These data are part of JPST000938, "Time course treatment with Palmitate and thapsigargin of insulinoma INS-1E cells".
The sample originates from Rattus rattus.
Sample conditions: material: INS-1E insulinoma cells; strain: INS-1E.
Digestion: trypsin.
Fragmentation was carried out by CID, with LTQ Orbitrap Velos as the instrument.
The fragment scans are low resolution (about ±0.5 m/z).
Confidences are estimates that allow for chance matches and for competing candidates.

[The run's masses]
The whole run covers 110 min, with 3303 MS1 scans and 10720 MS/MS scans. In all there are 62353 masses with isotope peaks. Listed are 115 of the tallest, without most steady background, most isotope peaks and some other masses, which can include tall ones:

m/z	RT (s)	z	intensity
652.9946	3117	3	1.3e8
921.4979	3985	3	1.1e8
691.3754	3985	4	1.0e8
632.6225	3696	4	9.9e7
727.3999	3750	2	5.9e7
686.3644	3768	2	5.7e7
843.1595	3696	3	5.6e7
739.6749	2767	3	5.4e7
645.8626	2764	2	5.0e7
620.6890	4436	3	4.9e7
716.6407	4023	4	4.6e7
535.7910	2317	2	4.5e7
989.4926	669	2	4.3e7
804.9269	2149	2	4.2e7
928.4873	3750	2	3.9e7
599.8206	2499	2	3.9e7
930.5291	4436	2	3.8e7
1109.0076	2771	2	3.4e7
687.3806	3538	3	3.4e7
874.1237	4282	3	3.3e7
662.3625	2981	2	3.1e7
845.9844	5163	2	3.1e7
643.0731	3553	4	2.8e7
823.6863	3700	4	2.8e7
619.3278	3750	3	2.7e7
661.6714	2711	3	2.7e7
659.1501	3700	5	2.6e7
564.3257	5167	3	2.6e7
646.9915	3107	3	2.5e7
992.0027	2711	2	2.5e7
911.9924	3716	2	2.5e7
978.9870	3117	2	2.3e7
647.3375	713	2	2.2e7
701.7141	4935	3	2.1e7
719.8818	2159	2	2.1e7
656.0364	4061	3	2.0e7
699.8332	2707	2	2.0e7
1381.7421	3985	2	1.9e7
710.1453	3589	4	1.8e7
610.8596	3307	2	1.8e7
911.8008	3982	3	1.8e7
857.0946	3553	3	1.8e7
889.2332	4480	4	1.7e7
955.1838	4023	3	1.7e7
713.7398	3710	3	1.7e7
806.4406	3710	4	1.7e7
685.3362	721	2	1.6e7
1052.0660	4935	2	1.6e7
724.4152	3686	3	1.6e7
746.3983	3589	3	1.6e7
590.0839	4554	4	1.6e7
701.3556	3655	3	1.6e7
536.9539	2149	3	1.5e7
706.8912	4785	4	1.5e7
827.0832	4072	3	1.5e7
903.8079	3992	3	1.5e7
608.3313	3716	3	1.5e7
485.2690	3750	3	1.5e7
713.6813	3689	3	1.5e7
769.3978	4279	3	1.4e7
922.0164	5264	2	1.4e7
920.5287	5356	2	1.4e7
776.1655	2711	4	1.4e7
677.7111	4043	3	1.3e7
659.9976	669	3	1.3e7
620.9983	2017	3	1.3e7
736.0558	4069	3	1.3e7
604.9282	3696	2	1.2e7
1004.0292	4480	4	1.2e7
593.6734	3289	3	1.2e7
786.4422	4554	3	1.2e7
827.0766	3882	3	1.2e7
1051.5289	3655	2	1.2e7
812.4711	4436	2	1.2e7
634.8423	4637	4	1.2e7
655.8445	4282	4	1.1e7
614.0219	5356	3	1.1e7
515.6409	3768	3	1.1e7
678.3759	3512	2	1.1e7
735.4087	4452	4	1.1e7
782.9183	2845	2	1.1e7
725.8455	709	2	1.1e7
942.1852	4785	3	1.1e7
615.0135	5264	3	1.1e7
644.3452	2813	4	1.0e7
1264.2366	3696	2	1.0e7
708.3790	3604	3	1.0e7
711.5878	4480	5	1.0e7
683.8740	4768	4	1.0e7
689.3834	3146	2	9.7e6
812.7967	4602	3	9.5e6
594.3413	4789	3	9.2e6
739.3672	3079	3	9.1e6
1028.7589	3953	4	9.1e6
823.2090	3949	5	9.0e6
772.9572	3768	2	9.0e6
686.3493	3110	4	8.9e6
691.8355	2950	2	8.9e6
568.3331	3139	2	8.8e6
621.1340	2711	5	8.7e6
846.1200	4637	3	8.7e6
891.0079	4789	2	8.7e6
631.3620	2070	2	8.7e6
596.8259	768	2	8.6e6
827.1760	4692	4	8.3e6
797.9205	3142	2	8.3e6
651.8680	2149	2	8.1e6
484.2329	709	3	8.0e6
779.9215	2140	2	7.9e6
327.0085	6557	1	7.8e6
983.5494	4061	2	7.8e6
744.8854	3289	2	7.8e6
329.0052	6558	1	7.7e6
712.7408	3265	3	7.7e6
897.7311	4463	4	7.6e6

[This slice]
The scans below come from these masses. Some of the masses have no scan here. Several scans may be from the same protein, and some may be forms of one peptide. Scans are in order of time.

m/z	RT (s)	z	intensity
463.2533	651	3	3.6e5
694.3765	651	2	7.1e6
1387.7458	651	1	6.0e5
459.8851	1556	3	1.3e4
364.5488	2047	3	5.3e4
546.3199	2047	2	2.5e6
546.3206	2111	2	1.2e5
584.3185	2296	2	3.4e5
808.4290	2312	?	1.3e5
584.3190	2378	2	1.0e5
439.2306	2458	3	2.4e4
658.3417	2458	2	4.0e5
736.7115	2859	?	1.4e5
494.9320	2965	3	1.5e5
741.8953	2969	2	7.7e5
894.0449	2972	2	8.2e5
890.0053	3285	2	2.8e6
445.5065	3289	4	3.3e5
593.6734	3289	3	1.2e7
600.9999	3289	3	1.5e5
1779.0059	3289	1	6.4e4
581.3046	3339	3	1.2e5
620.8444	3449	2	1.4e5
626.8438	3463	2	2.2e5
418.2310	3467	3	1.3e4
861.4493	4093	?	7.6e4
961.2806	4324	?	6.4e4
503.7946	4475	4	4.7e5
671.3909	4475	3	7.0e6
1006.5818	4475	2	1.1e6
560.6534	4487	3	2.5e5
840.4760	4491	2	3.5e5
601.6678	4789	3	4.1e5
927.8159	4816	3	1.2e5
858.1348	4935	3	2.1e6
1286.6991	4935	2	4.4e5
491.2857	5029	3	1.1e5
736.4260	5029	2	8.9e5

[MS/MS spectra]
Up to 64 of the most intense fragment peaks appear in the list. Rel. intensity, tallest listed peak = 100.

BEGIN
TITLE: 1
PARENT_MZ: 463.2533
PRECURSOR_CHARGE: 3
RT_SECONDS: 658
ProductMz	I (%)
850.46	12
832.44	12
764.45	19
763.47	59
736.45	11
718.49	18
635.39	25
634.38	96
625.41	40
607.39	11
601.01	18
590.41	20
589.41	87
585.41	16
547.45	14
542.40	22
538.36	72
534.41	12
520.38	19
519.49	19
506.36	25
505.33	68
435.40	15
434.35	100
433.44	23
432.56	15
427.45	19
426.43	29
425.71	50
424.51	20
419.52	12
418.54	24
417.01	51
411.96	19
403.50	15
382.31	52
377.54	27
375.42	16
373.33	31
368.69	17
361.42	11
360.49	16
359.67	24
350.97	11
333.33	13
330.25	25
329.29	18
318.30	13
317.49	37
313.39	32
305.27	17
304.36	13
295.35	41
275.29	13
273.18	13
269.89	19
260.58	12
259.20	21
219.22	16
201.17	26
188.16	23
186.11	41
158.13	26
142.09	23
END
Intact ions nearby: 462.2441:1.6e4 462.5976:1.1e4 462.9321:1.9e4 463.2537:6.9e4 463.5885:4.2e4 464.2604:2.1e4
Rank 1: [iTRAQ8plex]-EAEESSK[iTRAQ8plex] - high, 95%
From: Signal recognition particle receptor subunit alpha (Srpra, Q3KRC3, Rattus norvegicus)
Fragment assignments:
ion	m/z
y2 +SK[iTRAQ8plex]	538.36
y2^2	269.89
y3 +S	625.41
y3^2	313.39
b1 +[iTRAQ8plex]-E	434.35
b2 +A	505.33
b3 +E	634.38
b4 +E	763.47
b4^2	382.31
b5 +S	850.46
b5^2	425.71
y2-H2O	520.38
y3-H2O	607.39
b4-H2O^2	373.33
b5-H2O	832.44
b5-H2O^2	417.01
b1 isotope	435.40
b2 isotope	506.36
b3 isotope	635.39
b4 isotope	764.45

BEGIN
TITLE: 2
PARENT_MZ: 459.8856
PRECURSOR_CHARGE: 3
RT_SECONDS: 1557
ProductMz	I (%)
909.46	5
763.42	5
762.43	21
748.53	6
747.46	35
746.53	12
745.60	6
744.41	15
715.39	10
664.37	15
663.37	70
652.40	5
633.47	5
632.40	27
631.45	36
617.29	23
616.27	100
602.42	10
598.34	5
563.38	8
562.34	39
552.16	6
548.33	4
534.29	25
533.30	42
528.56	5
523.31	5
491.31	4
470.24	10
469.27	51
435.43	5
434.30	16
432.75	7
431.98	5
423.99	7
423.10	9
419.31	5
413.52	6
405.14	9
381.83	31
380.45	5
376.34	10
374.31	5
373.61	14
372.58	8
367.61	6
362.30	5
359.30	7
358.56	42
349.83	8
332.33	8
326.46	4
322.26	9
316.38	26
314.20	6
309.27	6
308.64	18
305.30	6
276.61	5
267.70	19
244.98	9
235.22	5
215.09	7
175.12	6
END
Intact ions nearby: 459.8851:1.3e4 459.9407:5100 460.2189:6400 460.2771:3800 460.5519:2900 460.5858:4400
Rank 1: [iTRAQ8plex]-GGDEVM[Oxidation]FM[Oxidation]R - very high, 99%
From: SEC63 homolog, protein translocation regulator (Sec63, A0A8I5ZYJ9, Rattus norvegicus)
Fragment assignments:
ion	m/z
y1 +R	175.12
y2 +M[Oxidation]	322.26
y3 +F	469.27
y3^2	235.22
y4 +M[Oxidation]	616.27
y4^2	308.64
y5 +V	715.39
y5^2	358.56
y6^2 +E	423.10
b1 +[iTRAQ8plex]-G	362.30
b2 +G	419.31
b3^2 +D	267.70
b4 +E	663.37
b4^2	332.33
b5 +V	762.43
b5^2	381.83
b6 +M[Oxidation]	909.46
b8^2 +FM[Oxidation]	602.42
b5-H2O	744.41
y3 isotope	470.24
y4 isotope	617.29
b4 isotope	664.37
b5-H2O isotope	745.60
b5 isotope	763.42

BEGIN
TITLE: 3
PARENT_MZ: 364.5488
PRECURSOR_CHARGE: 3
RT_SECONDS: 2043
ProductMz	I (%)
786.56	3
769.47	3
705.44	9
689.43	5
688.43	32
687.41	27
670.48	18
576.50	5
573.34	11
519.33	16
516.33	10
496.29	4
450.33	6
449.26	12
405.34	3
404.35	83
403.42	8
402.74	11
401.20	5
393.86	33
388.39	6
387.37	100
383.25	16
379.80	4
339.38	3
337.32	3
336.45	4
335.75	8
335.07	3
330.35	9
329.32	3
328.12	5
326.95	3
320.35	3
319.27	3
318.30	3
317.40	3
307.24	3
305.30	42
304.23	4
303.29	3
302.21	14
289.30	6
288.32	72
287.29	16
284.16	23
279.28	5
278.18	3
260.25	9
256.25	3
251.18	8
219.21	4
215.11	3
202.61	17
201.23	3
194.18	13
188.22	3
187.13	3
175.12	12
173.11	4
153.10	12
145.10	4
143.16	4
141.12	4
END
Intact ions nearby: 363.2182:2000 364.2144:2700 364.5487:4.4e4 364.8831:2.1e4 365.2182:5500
Rank 1: [iTRAQ8plex]-VDGEVLR - very high, 99%
From: Endoplasmic reticulum-Golgi intermediate compartment protein (Ergic3, D3ZU83, Rattus norvegicus)
Fragment assignments:
ion	m/z
y1 +R	175.12
y2 +L	288.32
y3 +V	387.37
y3^2	194.18
y4 +E	516.33
y5 +G	573.34
y5^2	287.29
y6 +D	688.43
b1 +[iTRAQ8plex]-V	404.35
b2 +D	519.33
b2^2	260.25
b3 +G	576.50
b4 +E	705.44
b5^2 +V	402.74
y6-H2O^2	335.75
b4-H2O	687.41
b5-H2O^2	393.86
y3 isotope	388.39
b1 isotope	405.34
y6 isotope	689.43

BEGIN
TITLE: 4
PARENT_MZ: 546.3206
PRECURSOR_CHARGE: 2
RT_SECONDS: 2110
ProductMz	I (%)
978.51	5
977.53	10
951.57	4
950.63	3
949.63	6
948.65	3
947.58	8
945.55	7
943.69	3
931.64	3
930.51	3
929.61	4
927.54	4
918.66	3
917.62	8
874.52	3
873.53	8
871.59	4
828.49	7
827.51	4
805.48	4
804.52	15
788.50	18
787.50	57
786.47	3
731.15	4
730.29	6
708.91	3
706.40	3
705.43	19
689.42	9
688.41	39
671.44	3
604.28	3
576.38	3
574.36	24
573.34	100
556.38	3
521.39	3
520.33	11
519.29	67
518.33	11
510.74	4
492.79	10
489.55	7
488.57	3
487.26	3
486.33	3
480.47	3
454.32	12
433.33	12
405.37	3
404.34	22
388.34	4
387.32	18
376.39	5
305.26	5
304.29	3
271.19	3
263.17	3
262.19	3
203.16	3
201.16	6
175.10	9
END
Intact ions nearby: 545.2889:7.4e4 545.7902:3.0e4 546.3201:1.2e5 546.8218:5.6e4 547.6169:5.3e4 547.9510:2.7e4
Same neutral mass as scan 3, at another charge. Shared peaks include scan 3's b1, b2, b3, b4, y1, y3, y5 and y6.
Rank 1: [iTRAQ8plex]-VDGEVLR - very high, 99%
From: Endoplasmic reticulum-Golgi intermediate compartment protein (Ergic3, D3ZU83, Rattus norvegicus)
Fragment assignments:
ion	m/z
y1 +R	175.10
y3 +VL	387.32
y5 +GE	573.34
y6 +D	688.41
b1 +[iTRAQ8plex]-V	404.34
b2 +D	519.29
b3 +G	576.38
b4 +E	705.43
b5 +V	804.52
b6 +L	917.62
y2-NH3	271.19
y5-NH3	556.38
y6-NH3	671.44
b5-H2O	786.47
a1	376.39
y3 isotope	388.34
b1 isotope	405.37
b2 isotope	520.33
y5 isotope	574.36
y6 isotope	689.42
b4 isotope	706.40
b5 isotope	805.48
b6 isotope	918.66

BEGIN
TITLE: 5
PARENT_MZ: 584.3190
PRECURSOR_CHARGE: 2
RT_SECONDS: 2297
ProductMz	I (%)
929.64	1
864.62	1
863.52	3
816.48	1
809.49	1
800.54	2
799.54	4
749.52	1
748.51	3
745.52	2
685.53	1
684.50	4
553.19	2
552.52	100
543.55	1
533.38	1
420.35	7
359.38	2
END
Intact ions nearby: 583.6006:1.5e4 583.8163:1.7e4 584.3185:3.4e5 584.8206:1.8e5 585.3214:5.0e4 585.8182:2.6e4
Rank 1: [iTRAQ8plex]-DLM[Oxidation]EAIR - low, 55% or [iTRAQ8plex]-DIPSFER - very low, 35%
Different peptides fit this precursor.
From: Migration and invasion enhancer 1 (Mien1, D3ZSU7, Rattus norvegicus), if the peptide is right
Fragment assignments (first sequence):
ion	m/z
y3 +AIR	359.38
y6 +LM[Oxidation]E	748.51
b1 +[iTRAQ8plex]-D	420.35
b2 +L	533.38
b4 +M[Oxidation]E	809.49
b5-NH3	863.52
y6 isotope	749.52
b5-NH3 isotope	864.62

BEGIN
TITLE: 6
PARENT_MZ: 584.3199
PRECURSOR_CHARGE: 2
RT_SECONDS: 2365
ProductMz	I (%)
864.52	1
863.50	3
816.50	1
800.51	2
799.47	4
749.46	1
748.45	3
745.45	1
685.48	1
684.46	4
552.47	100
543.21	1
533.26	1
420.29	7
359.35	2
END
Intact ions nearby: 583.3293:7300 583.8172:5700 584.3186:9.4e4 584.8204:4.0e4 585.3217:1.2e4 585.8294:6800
Rank 1: [iTRAQ8plex]-DIPSFER - low, 45% or [iTRAQ8plex]-DLM[Oxidation]EAIR - very low, 20% or other - very low, 35%
Different peptides fit this precursor.
From: 26S proteasome non-ATPase regulatory subunit 8 (Psmd8, F1LMQ3, Rattus norvegicus), if the peptide is right
Fragment assignments (first sequence):
ion	m/z
y6	748.45
b1 +[iTRAQ8plex]-D	420.29
y6 isotope	749.46

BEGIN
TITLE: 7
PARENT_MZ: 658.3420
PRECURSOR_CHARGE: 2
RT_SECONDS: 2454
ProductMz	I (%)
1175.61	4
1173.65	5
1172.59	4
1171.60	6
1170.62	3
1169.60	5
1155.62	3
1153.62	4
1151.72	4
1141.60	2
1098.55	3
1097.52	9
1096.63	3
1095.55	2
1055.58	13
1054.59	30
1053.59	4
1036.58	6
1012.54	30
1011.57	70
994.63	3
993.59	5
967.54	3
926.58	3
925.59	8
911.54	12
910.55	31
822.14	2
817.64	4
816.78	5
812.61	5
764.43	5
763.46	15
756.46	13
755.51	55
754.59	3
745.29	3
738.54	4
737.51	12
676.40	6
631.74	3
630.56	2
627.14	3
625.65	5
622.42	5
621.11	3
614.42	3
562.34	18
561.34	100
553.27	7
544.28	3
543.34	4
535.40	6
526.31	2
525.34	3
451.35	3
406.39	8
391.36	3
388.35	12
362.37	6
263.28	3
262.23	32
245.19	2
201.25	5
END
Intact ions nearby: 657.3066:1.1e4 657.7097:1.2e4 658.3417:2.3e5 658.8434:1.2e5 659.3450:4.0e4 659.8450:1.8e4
Rank 1: [iTRAQ8plex]-TFSDGLESR - very high, 99%
From: DLG associated protein 5 (Dlgap5, F7F1S0, Rattus norvegicus)
Fragment assignments:
ion	m/z
y2 +SR	262.23
y3 +E	391.36
y5 +GL	561.34
y6 +D	676.40
y7 +S	763.46
y8 +F	910.55
b1 +[iTRAQ8plex]-T	406.39
b4 +FSD	755.51
b5 +G	812.61
b6 +L	925.59
b7 +E	1054.59
b8 +S	1141.60
y2-NH3	245.19
y5-H2O	543.34
b2-H2O	535.40
b3-H2O	622.42
b4-H2O	737.51
b7-H2O	1036.58
a2	525.34
y5 isotope	562.34
b4-H2O isotope	738.54
b4 isotope	756.46
y7 isotope	764.43
y8 isotope	911.54
b6 isotope	926.58
b7 isotope	1055.58

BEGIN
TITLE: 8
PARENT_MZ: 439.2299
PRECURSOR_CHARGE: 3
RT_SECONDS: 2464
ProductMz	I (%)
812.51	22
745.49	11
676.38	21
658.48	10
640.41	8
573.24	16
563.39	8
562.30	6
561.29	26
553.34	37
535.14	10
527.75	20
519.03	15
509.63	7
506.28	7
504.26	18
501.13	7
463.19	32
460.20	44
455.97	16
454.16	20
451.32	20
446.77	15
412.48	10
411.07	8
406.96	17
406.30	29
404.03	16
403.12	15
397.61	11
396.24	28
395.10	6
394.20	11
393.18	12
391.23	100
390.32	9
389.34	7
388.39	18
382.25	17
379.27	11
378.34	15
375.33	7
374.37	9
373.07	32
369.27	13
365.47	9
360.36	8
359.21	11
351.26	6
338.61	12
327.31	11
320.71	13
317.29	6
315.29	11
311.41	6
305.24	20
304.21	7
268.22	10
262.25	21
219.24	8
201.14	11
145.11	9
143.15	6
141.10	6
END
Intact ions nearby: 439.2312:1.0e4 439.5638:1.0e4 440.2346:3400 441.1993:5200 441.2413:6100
The same neutral mass as scan 7, in a different charge state and at about the same time. Shared peaks include scan 7's b1, b5, y2, y3, y5 and y6.
Rank 1: [iTRAQ8plex]-TFSDGLESR - very high, 99%
From: DLG associated protein 5 (Dlgap5, F7F1S0, Rattus norvegicus)
Fragment assignments:
ion	m/z
y2 +SR	262.25
y3 +E	391.23
y4 +L	504.26
y5 +G	561.29
y6 +D	676.38
y6^2	338.61
y7^2 +S	382.25
y8^2 +F	455.97
b1 +[iTRAQ8plex]-T	406.30
b2 +F	553.34
b3 +S	640.41
b5 +DG	812.51
b5^2	406.96
b6^2 +L	463.19
b7^2 +E	527.75
b4-H2O^2	369.27
a1 or b4^2	378.34

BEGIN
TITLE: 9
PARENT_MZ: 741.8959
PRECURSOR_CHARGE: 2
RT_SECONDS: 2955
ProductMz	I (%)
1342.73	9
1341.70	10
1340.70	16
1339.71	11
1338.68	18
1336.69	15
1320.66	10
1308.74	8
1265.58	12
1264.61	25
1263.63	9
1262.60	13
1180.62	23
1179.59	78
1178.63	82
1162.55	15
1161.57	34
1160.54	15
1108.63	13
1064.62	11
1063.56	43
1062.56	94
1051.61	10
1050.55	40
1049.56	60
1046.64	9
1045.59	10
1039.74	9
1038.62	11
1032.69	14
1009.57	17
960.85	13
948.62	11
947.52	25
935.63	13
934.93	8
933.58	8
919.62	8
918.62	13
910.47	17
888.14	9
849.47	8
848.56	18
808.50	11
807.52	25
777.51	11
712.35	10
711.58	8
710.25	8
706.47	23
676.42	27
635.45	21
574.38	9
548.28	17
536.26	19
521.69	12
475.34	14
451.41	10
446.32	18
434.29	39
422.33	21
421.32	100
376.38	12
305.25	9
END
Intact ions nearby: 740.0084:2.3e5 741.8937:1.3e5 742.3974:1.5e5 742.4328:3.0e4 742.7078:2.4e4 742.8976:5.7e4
Rank 1: [iTRAQ8plex]-ENQTAVDVFR - very high, 99%
From: GTP-binding protein Rheb (Rheb, Q62639, Rattus norvegicus)
Fragment assignments:
ion	m/z
y3 +VFR	421.32
y4 +D	536.26
y5 +V	635.45
y6 +A	706.47
y7 +T	807.52
y8 +Q	935.63
y9 +N	1049.56
b1 +[iTRAQ8plex]-E	434.29
b2 +N	548.28
b3 +Q	676.42
b4 +T	777.51
b5 +A	848.56
b6 +V	947.52
b7 +D	1062.56
b8 +V	1161.57
b9 +F	1308.74
b7-NH3	1045.59
y3 isotope	422.33
y7 isotope	808.50
b5 isotope	849.47
b6 isotope	948.62
b7-NH3 isotope	1046.64
y9 isotope	1050.55
b7 isotope	1063.56
b8 isotope	1162.55

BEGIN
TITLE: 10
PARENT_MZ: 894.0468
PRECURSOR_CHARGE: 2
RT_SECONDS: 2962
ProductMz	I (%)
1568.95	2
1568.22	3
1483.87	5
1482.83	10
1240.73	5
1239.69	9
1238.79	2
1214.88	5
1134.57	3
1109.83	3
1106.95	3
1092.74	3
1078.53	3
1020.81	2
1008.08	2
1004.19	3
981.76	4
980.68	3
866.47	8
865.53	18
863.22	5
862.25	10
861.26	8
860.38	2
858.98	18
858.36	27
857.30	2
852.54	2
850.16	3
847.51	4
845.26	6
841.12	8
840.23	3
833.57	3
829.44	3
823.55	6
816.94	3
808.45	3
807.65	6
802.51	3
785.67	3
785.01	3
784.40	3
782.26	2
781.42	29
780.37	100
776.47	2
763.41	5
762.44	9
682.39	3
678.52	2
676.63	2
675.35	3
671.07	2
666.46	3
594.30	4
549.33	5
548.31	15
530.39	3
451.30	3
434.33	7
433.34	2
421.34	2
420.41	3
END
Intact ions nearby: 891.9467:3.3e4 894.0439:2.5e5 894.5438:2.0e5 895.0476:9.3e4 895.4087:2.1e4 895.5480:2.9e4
Rank 1: no confident match

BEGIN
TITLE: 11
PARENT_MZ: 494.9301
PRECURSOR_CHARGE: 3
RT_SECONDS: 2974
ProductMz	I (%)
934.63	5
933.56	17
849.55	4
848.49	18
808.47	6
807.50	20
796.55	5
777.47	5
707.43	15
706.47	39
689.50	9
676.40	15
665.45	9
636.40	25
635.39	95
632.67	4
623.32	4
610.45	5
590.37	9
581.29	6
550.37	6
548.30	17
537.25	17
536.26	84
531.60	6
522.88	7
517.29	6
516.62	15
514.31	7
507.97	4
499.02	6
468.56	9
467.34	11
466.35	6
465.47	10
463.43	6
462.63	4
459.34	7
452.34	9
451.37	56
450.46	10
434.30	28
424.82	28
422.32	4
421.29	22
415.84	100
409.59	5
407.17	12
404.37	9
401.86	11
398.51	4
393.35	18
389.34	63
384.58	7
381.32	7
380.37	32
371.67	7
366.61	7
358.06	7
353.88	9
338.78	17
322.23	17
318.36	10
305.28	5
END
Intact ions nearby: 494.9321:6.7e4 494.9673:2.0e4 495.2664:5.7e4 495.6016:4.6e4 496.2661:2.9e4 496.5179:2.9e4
Same neutral mass as scan 9, at another charge and at about the same time. Recurring here: scan 9's b3, b4, b5, y3, y4, y5, y6 and y7.
Rank 1: [iTRAQ8plex]-ENQTAVDVFR - very high, 99%
From: GTP-binding protein Rheb (Rheb, Q62639, Rattus norvegicus)
Fragment assignments:
ion	m/z
y2 +FR	322.23
y3 +V	421.29
y4 +D	536.26
y5 +V	635.39
y5^2	318.36
y6 +A	706.47
y6^2	353.88
y7 +T	807.50
y7^2	404.37
b1 +[iTRAQ8plex]-E	434.30
b2 +N	548.30
b3 +Q	676.40
b4 +T	777.47
b4^2	389.34
b5 +A	848.49
b5^2	424.82
b5-H2O^2	415.84
b6-H2O^2	465.47
y3 isotope	422.32
y4 isotope	537.25
y5 isotope	636.40
y6 isotope	707.43
y7 isotope	808.47
b5 isotope	849.55

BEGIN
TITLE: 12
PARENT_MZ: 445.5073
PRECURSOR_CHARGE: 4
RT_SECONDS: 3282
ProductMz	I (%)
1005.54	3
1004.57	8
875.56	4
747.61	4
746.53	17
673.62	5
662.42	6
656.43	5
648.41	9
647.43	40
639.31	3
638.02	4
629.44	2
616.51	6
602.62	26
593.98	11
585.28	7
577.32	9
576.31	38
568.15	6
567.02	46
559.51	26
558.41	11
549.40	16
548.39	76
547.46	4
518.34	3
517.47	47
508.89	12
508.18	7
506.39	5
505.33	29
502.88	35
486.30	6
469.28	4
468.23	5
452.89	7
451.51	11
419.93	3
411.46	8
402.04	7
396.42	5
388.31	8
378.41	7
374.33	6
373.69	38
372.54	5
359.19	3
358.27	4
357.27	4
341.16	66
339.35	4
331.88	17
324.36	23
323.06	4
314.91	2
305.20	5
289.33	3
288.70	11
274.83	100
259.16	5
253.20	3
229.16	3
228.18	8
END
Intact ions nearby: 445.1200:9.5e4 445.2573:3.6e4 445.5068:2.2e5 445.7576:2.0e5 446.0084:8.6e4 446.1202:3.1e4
Rank 1: [iTRAQ8plex]-EAAAVEELNPK[iTRAQ8plex] - very high, 99%
From: Nucleosome assembly protein 1-like 4 (Nap1l4, Q5U2Z3, Rattus norvegicus)
Fragment assignments:
ion	m/z
y1 +K[iTRAQ8plex]	451.51
y2 +P	548.39
y2^2	274.83
y3 +N	662.42
y3^2	331.88
y4^2 +L	388.31
y5^2 +E	452.89
y6^2 +E	517.47
y7^2 +V	567.02
y8^2 +A	602.62
y9^2 +A	638.02
y10^2 +A	673.62
b2 +[iTRAQ8plex]-EA	505.33
b3 +A	576.31
b3^2	288.70
b4 +A	647.43
b4^2	324.36
b5 +V	746.53
b5^2	373.69
b6 +E	875.56
b7 +E	1004.57
b7^2	502.88
b8^2 +L	559.51
b9^2 +N	616.51
b2 isotope	506.39
y2 isotope	549.40
b3 isotope	577.32
b4 isotope	648.41
b5 isotope	747.61
b7 isotope	1005.54

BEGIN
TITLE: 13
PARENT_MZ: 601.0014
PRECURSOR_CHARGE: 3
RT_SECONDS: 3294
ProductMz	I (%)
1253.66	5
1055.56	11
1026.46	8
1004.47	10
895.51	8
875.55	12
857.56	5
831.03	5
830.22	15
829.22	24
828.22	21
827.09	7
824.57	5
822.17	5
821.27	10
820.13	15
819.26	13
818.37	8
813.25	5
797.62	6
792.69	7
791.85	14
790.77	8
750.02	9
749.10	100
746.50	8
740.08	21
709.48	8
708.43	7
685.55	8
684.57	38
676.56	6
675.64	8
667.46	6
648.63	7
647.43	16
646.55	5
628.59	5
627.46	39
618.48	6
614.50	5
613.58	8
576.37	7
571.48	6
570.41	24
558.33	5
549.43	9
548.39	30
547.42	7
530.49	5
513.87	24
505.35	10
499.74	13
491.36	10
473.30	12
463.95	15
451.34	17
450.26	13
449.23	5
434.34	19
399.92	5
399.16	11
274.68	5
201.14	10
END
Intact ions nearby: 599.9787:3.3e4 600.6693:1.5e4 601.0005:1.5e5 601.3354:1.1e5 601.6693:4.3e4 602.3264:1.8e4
Rank 1: not identified

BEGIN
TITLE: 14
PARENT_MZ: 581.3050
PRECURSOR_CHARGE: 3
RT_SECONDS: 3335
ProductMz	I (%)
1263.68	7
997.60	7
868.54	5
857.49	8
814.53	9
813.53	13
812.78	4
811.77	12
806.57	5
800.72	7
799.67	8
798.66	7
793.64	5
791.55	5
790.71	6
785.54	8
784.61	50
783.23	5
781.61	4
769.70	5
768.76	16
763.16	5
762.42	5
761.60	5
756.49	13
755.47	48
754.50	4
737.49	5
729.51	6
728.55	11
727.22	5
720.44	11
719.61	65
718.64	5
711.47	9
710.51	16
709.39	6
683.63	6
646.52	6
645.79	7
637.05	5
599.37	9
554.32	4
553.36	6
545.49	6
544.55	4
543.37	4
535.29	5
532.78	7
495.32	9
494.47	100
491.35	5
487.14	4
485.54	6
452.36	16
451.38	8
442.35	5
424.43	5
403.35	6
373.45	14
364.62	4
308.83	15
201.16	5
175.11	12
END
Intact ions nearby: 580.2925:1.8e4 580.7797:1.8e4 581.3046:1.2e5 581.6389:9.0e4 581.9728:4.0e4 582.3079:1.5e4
Rank 1: [iTRAQ8plex]-FTSDLEEGRLDR - very high, 99%
From: Signal-induced proliferation-associated 1-like protein 2 (Sipa1l2, Q5JCS6, Rattus norvegicus)
Fragment assignments:
ion	m/z
y1 +R	175.11
y3 +LD	403.35
y5^2 +GR	308.83
y6^2 +E	373.45
y8^2 +LE	494.47
y11^2 +TSD	645.79
b1 +[iTRAQ8plex]-F	452.36
b2 +T	553.36
b4 +SD	755.47
b5 +L	868.54
b6 +E	997.60
b11^2	784.61
y5-NH3	599.37
b2-H2O	535.29
b4-H2O	737.49
a1	424.43
b4 isotope	756.49

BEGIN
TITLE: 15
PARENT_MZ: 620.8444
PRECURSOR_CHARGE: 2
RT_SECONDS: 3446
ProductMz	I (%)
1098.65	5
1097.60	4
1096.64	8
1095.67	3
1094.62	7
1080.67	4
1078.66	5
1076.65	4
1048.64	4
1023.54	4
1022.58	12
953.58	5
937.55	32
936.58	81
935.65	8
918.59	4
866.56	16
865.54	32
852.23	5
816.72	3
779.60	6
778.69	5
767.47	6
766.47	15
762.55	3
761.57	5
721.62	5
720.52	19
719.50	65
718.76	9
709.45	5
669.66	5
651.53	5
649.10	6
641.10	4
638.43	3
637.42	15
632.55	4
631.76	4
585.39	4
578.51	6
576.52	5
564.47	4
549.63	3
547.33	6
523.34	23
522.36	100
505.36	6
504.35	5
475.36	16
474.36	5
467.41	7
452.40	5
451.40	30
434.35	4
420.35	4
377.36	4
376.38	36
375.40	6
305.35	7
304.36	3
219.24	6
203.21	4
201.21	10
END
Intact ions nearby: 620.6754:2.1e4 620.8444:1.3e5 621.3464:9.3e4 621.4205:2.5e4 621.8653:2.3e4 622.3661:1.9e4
Rank 1: [iTRAQ8plex]-AVEDFSLR - very high, 99%
From: RING-type E3 ubiquitin transferase (Birc2, A0A9K3Y7W9, Rattus norvegicus)
Fragment assignments:
ion	m/z
y3 +SLR	375.40
y4 +F	522.36
y5 +D	637.42
y6 +E	766.47
y7 +V	865.54
b1 +[iTRAQ8plex]-A	376.38
b2 +V	475.36
b4 +ED	719.50
b5 +F	866.56
b6 +S	953.58
y4-H2O	504.35
y4-NH3	505.36
b6-H2O	935.65
b7-H2O	1048.64
a3	576.52
b1 isotope	377.36
y4 isotope	523.34
y5 isotope	638.43
b4 isotope	720.52
y6 isotope	767.47

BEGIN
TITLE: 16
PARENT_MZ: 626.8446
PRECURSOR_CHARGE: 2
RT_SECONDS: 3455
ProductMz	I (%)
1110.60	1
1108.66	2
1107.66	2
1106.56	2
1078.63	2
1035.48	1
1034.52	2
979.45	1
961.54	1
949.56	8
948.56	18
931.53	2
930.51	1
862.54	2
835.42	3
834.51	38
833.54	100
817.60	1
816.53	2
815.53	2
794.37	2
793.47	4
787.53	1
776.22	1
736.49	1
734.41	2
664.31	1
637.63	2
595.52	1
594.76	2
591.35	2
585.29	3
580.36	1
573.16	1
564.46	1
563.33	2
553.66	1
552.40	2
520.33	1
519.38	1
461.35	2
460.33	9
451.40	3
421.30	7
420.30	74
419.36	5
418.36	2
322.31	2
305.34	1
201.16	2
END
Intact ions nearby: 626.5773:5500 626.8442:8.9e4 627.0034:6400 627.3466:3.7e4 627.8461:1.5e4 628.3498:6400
Rank 1: [iTRAQ8plex]-DPFESVVR - very high, 99%
From: Putative pre-mRNA-splicing factor ATP-dependent RNA helicase DHX32 (Dhx32, A6HX39, Rattus norvegicus)
Fragment assignments:
ion	m/z
y4	460.33
y7 +PFE	833.54
b1 +[iTRAQ8plex]-D	420.30
b4 +PFE	793.47
b7 +SVV	1078.63
y7-H2O	815.53
b1 isotope	421.30
y4 isotope	461.35
b4 isotope	794.37
y7 isotope	834.51

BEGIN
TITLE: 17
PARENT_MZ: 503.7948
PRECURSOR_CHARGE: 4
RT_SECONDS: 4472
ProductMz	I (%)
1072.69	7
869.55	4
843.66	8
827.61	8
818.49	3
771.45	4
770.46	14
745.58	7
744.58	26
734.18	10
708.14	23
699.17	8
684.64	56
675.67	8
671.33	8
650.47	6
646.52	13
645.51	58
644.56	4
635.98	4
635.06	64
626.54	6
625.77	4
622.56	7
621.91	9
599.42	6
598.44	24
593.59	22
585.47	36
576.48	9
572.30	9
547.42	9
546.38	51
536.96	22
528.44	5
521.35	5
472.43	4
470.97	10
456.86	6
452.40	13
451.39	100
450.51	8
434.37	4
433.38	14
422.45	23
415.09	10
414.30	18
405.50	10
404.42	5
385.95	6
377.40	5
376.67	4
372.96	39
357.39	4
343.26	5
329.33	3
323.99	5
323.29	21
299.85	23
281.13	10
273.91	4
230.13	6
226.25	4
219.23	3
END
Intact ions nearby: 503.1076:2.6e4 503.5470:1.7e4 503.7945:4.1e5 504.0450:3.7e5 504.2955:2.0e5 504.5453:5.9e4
Rank 1: [iTRAQ8plex]-GALVVVNDLGGDFK[iTRAQ8plex] - very high, 99%
From: Peroxisomal multifunctional enzyme type 2 (Hsd17b4, P97852, Rattus norvegicus)
Fragment assignments:
ion	m/z
y1 +K[iTRAQ8plex]	451.39
y1^2	226.25
y2 +F	598.44
y2^2	299.85
y3^2 +D	357.39
y4 +G	770.46
y4^2	385.95
y5 +G	827.61
y5^2	414.30
y8^2 +NDL	585.47
y9^2 +V	635.06
y10^2 +V	684.64
y11^2 +V	734.18
b2 +[iTRAQ8plex]-GA	433.38
b3 +L	546.38
b4 +V	645.51
b4^2	323.29
b5 +V	744.58
b5^2	372.96
b6 +V	843.66
b6^2	422.45
b8 +ND	1072.69
b8^2	536.96
b9^2 +L	593.59
b10^2 +G	621.91
b11^2 +G	650.47
b12^2 +D	708.14
y8-H2O^2	576.48
y1 isotope	452.40
b3 isotope	547.42
y2 isotope	599.42
b4 isotope	646.52
b5 isotope	745.58
y4 isotope	771.45

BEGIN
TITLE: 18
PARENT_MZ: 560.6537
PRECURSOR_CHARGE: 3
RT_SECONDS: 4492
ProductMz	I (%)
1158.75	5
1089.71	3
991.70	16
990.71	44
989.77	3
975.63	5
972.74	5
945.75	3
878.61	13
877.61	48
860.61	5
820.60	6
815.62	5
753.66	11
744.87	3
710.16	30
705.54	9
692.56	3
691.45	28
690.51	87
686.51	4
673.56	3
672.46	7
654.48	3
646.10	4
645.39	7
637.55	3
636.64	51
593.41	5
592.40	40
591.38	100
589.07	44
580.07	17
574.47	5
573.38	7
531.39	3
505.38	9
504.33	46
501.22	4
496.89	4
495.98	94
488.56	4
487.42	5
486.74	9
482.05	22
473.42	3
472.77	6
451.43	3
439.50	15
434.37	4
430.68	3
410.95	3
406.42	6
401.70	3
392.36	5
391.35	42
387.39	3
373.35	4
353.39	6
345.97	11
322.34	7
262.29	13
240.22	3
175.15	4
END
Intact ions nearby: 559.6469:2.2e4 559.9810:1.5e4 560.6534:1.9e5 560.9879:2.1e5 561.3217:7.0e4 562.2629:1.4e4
Rank 1: [iTRAQ8plex]-TSVLDGIVSIESR - very high, 99%
From: AT hook containing transcription factor 1 (Ahctf1, A0A0G2K160, Rattus norvegicus)
Fragment assignments:
ion	m/z
y1 +R	175.15
y2 +S	262.29
y3 +E	391.35
y4 +I	504.33
y5 +S	591.38
y6 +V	690.51
y6^2	345.97
y8 +GI	860.61
y9 +D	975.63
b1 +[iTRAQ8plex]-T	406.42
b4 +SVL	705.54
b5 +D	820.60
b6 +G	877.61
b6^2	439.50
b7 +I	990.71
b7^2	495.98
b8 +V	1089.71
b9^2 +S	589.07
b11^2 +IE	710.16
b12^2 +S	753.66
y3-H2O	373.35
y5-H2O	573.38
y6-H2O	672.46
b9-H2O	1158.75
b9-H2O^2	580.07
b10-H2O^2	636.64
y3 isotope	392.36
y4 isotope	505.38
y6-H2O isotope	673.56
y6 isotope	691.45
b6 isotope	878.61
b7 isotope	991.70

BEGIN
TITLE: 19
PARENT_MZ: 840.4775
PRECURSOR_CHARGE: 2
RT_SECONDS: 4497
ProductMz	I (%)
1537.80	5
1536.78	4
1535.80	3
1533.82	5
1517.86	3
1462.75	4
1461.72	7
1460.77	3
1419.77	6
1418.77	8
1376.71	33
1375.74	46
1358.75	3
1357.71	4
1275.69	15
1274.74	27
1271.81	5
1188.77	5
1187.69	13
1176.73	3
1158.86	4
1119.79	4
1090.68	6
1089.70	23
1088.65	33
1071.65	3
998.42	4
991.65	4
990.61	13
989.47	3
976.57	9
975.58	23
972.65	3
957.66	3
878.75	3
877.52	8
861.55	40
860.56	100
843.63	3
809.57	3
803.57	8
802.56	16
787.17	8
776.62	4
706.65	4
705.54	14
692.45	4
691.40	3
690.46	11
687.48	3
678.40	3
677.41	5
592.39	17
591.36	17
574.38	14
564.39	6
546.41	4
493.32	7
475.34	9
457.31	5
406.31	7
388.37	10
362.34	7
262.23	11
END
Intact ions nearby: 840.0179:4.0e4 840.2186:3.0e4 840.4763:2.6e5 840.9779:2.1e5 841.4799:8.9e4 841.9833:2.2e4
Same neutral mass as scan 18, in a different charge state and at about the same time. The peaks in common include that scan's b4, b6, b7, y2, y5, y6, y8 and y9.
Rank 1: [iTRAQ8plex]-TSVLDGIVSIESR - very high, 99%
From: AT hook containing transcription factor 1 (Ahctf1, A0A0G2K160, Rattus norvegicus)
Fragment assignments:
ion	m/z
y2 +SR	262.23
y5 +SIE	591.36
y6 +V	690.46
y8 +GI	860.56
y9 +D	975.58
y10 +L	1088.65
y11 +V	1187.69
y12 +S	1274.74
b1 +[iTRAQ8plex]-T	406.31
b2 +S	493.32
b3 +V	592.39
b4 +L	705.54
b6 +DG	877.52
b7 +I	990.61
b9 +VS	1176.73
b11 +IE	1418.77
y9-H2O	957.66
b2-H2O	475.34
b4-H2O	687.48
b5-H2O	802.56
b7-H2O	972.65
b9-H2O	1158.86
b10-H2O	1271.81
a3	564.39
a4	677.41
b3-H2O or y5-NH3	574.38
y6 isotope	691.40
b4 isotope	706.65
y8 isotope	861.55
y9 isotope	976.57
b7 isotope	991.65
y11 isotope	1188.77
y12 isotope	1275.69
b11 isotope	1419.77

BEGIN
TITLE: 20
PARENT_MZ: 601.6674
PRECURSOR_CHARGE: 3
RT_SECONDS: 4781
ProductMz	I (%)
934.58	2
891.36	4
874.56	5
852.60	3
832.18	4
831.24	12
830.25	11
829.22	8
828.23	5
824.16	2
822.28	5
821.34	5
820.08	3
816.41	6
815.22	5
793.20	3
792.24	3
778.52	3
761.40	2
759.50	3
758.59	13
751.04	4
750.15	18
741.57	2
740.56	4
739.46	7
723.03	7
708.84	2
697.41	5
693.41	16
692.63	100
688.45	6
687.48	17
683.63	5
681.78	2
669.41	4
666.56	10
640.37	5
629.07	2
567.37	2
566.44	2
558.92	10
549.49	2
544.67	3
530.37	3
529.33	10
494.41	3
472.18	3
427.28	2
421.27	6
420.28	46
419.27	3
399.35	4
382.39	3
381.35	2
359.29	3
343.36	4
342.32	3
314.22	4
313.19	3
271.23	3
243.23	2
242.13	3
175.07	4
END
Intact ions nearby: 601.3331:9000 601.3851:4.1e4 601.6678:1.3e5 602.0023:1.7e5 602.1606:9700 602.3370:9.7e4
Rank 1: [iTRAQ8plex]-LLRELQEAQNER - very low, 20% or [iTRAQ8plex]-GQNLVYHVQERR - very low, 10% or other - moderate, 70%
Different peptides fit this precursor.
From: Bromodomain containing 7 (Brd7, A0A0G2JTM7, Rattus norvegicus), if the peptide is right
Fragment assignments (first sequence):
ion	m/z
y1 +R	175.07
y8^2	494.41
y9^2 +E	558.92
b3 +[iTRAQ8plex]-LLR	687.48
b4 +E	816.41
b10^2	750.15
b6^2 or y4-NH3	529.33
b3 isotope	688.45

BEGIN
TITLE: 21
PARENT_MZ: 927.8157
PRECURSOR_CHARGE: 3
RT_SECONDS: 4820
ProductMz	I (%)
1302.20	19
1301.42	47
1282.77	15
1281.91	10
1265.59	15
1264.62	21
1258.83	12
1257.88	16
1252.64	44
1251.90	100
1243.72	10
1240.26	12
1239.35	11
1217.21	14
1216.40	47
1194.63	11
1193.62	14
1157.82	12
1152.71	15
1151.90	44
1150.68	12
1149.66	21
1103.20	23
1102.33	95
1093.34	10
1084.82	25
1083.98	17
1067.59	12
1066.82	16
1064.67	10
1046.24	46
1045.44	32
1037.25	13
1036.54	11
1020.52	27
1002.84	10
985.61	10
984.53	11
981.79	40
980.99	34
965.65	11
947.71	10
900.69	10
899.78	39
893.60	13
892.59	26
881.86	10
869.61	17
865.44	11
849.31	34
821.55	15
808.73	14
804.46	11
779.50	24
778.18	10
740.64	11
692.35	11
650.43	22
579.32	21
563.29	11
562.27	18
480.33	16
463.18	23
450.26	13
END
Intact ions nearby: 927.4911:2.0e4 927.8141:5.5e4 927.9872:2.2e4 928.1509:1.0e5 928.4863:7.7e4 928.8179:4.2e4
Rank 1: unidentified

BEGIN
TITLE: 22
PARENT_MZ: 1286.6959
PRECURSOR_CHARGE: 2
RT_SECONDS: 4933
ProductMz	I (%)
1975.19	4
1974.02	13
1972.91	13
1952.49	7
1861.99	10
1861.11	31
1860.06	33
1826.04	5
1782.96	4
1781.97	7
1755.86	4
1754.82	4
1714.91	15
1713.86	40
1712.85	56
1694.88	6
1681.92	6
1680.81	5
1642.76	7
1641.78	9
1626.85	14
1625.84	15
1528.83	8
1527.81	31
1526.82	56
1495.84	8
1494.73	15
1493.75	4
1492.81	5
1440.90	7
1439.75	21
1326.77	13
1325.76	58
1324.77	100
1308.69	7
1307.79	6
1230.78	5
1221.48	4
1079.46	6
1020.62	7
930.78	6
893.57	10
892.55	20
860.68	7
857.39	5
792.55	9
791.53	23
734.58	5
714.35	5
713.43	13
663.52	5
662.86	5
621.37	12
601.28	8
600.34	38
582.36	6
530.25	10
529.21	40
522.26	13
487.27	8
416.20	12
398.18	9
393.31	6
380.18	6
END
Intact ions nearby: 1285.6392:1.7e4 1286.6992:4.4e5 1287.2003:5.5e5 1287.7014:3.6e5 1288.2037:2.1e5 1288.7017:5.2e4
Rank 1: [Acetyl]-ASSQLALFSVSDK[iTRAQ8plex]TGLVEFAR - very high, 99%
From: Bifunctional purine biosynthesis protein ATIC (Atic, O35567, Rattus norvegicus)
Fragment assignments:
ion	m/z
y3 +FAR	393.31
y4 +E	522.26
y5 +V	621.37
y6 +L	734.58
y7 +G	791.53
y8 +T	892.55
y9 +K[iTRAQ8plex]	1324.77
y10 +D	1439.75
y11 +S	1526.82
y12 +V	1625.84
y13 +S	1712.85
y14 +F	1860.06
y14^2	930.78
y15 +L	1972.91
b4	416.20
b5 +L	529.21
b6 +A	600.34
b7 +L	713.43
b13	1680.81
b14 +T	1781.97
y9-NH3	1307.79
y13-H2O	1694.88
b4-H2O	398.18
b6-H2O	582.36
b5 isotope	530.25
b6 isotope	601.28
b7 isotope	714.35
y7 isotope	792.55
y8 isotope	893.57
y9 isotope	1325.76
y10 isotope	1440.90
y11 isotope	1527.81
y12 isotope	1626.85
b13 isotope	1681.92
y13 isotope	1713.86
b14 isotope	1782.96
y14 isotope	1861.11
y15 isotope	1974.02

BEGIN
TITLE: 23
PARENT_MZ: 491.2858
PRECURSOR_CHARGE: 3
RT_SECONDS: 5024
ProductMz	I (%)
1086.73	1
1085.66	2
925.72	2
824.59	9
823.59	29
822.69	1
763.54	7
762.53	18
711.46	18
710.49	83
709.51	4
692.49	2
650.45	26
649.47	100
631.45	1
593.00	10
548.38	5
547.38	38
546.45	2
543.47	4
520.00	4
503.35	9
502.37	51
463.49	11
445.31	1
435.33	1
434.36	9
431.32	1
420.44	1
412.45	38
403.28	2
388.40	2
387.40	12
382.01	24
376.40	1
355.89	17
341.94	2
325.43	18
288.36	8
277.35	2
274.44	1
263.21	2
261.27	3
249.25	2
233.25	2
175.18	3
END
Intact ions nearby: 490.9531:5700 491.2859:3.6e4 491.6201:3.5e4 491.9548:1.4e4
Rank 1: [iTRAQ8plex]-ELYLFDVLR - very high, 99%
From: Asparagine synthetase [glutamine-hydrolyzing] (Asns, P49088, Rattus norvegicus)
Fragment assignments:
ion	m/z
y1 +R	175.18
y2 +L	288.36
y3 +V	387.40
y4 +D	502.37
y5^2 +F	325.43
y6 +L	762.53
y6^2	382.01
y7^2 +Y	463.49
y8^2 +L	520.00
b1 +[iTRAQ8plex]-E	434.36
b2 +L	547.38
b3 +Y	710.49
b3^2	355.89
b4 +L	823.59
b4^2	412.45
b6 +FD	1085.66
b6^2	543.47
b7^2 +V	593.00
b3-H2O	692.49
y5 or b8^2	649.47
y3 isotope	388.40
b1 isotope	435.33
y4 isotope	503.35
b2 isotope	548.38
b3 isotope	711.46
y6 isotope	763.54
b4 isotope	824.59
b6 isotope	1086.73

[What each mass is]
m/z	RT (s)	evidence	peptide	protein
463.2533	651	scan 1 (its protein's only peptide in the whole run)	[iTRAQ8plex]-EAEESSK[iTRAQ8plex]	Srpra (rests on one peptide)
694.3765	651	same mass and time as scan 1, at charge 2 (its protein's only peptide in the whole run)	[iTRAQ8plex]-EAEESSK[iTRAQ8plex]	Srpra (rests on one peptide)
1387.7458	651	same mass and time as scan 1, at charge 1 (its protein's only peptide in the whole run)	[iTRAQ8plex]-EAEESSK[iTRAQ8plex]	Srpra (rests on one peptide)
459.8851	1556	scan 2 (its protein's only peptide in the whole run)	[iTRAQ8plex]-GGDEVM[Oxidation]FM[Oxidation]R	Sec63 (rests on one peptide)
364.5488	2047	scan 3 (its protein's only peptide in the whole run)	[iTRAQ8plex]-VDGEVLR	Ergic3 (rests on one peptide)
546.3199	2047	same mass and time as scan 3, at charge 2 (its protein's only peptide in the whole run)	[iTRAQ8plex]-VDGEVLR	Ergic3 (rests on one peptide)
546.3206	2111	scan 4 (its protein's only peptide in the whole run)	[iTRAQ8plex]-VDGEVLR	Ergic3 (rests on one peptide)
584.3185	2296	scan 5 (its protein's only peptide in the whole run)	[iTRAQ8plex]-DLM[Oxidation]EAIR (uncertain)	Mien1, if the peptide is right (rests on one peptide)
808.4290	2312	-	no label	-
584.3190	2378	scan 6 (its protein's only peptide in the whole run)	[iTRAQ8plex]-DIPSFER (only a guess)	Psmd8, if the peptide is right (rests on one peptide)
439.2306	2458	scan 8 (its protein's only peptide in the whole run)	[iTRAQ8plex]-TFSDGLESR	Dlgap5 (rests on one peptide)
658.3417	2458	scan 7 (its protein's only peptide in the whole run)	[iTRAQ8plex]-TFSDGLESR	Dlgap5 (rests on one peptide)
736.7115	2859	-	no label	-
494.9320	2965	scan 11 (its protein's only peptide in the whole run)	[iTRAQ8plex]-ENQTAVDVFR	Rheb (rests on one peptide)
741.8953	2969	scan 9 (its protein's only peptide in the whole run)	[iTRAQ8plex]-ENQTAVDVFR	Rheb (rests on one peptide)
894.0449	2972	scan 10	no label	-
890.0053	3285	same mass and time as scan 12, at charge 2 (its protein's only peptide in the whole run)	[iTRAQ8plex]-EAAAVEELNPK[iTRAQ8plex]	Nap1l4 (rests on one peptide)
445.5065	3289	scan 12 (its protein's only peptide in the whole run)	[iTRAQ8plex]-EAAAVEELNPK[iTRAQ8plex]	Nap1l4 (rests on one peptide)
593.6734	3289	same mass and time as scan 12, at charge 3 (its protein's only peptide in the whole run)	[iTRAQ8plex]-EAAAVEELNPK[iTRAQ8plex]	Nap1l4 (rests on one peptide)
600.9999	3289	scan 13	no label	-
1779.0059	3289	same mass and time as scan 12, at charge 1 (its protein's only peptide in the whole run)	[iTRAQ8plex]-EAAAVEELNPK[iTRAQ8plex]	Nap1l4 (rests on one peptide)
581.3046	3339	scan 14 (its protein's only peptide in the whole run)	[iTRAQ8plex]-FTSDLEEGRLDR	Sipa1l2 (rests on one peptide)
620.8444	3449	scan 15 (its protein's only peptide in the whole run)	[iTRAQ8plex]-AVEDFSLR	Birc2 (rests on one peptide)
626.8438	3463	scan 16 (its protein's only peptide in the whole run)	[iTRAQ8plex]-DPFESVVR	Dhx32 (rests on one peptide)
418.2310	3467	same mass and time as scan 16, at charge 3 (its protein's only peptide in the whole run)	[iTRAQ8plex]-DPFESVVR	Dhx32 (rests on one peptide)
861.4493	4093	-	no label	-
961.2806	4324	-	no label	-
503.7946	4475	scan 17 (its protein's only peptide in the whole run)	[iTRAQ8plex]-GALVVVNDLGGDFK[iTRAQ8plex]	Hsd17b4 (rests on one peptide)
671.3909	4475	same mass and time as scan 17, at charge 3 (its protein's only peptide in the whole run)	[iTRAQ8plex]-GALVVVNDLGGDFK[iTRAQ8plex]	Hsd17b4 (rests on one peptide)
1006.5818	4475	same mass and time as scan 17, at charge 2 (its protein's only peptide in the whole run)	[iTRAQ8plex]-GALVVVNDLGGDFK[iTRAQ8plex]	Hsd17b4 (rests on one peptide)
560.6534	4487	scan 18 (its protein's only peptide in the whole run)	[iTRAQ8plex]-TSVLDGIVSIESR	Ahctf1 (rests on one peptide)
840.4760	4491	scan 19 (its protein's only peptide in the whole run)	[iTRAQ8plex]-TSVLDGIVSIESR	Ahctf1 (rests on one peptide)
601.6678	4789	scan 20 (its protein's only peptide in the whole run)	[iTRAQ8plex]-LLRELQEAQNER (only a guess)	Brd7, if the peptide is right (rests on one peptide)
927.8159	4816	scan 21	no label	-
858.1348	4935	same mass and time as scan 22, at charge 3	[Acetyl]-ASSQLALFSVSDK[iTRAQ8plex]TGLVEFAR	Atic
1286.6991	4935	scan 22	[Acetyl]-ASSQLALFSVSDK[iTRAQ8plex]TGLVEFAR	Atic
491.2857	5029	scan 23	[iTRAQ8plex]-ELYLFDVLR	Asns
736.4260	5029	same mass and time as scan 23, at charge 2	[iTRAQ8plex]-ELYLFDVLR	Asns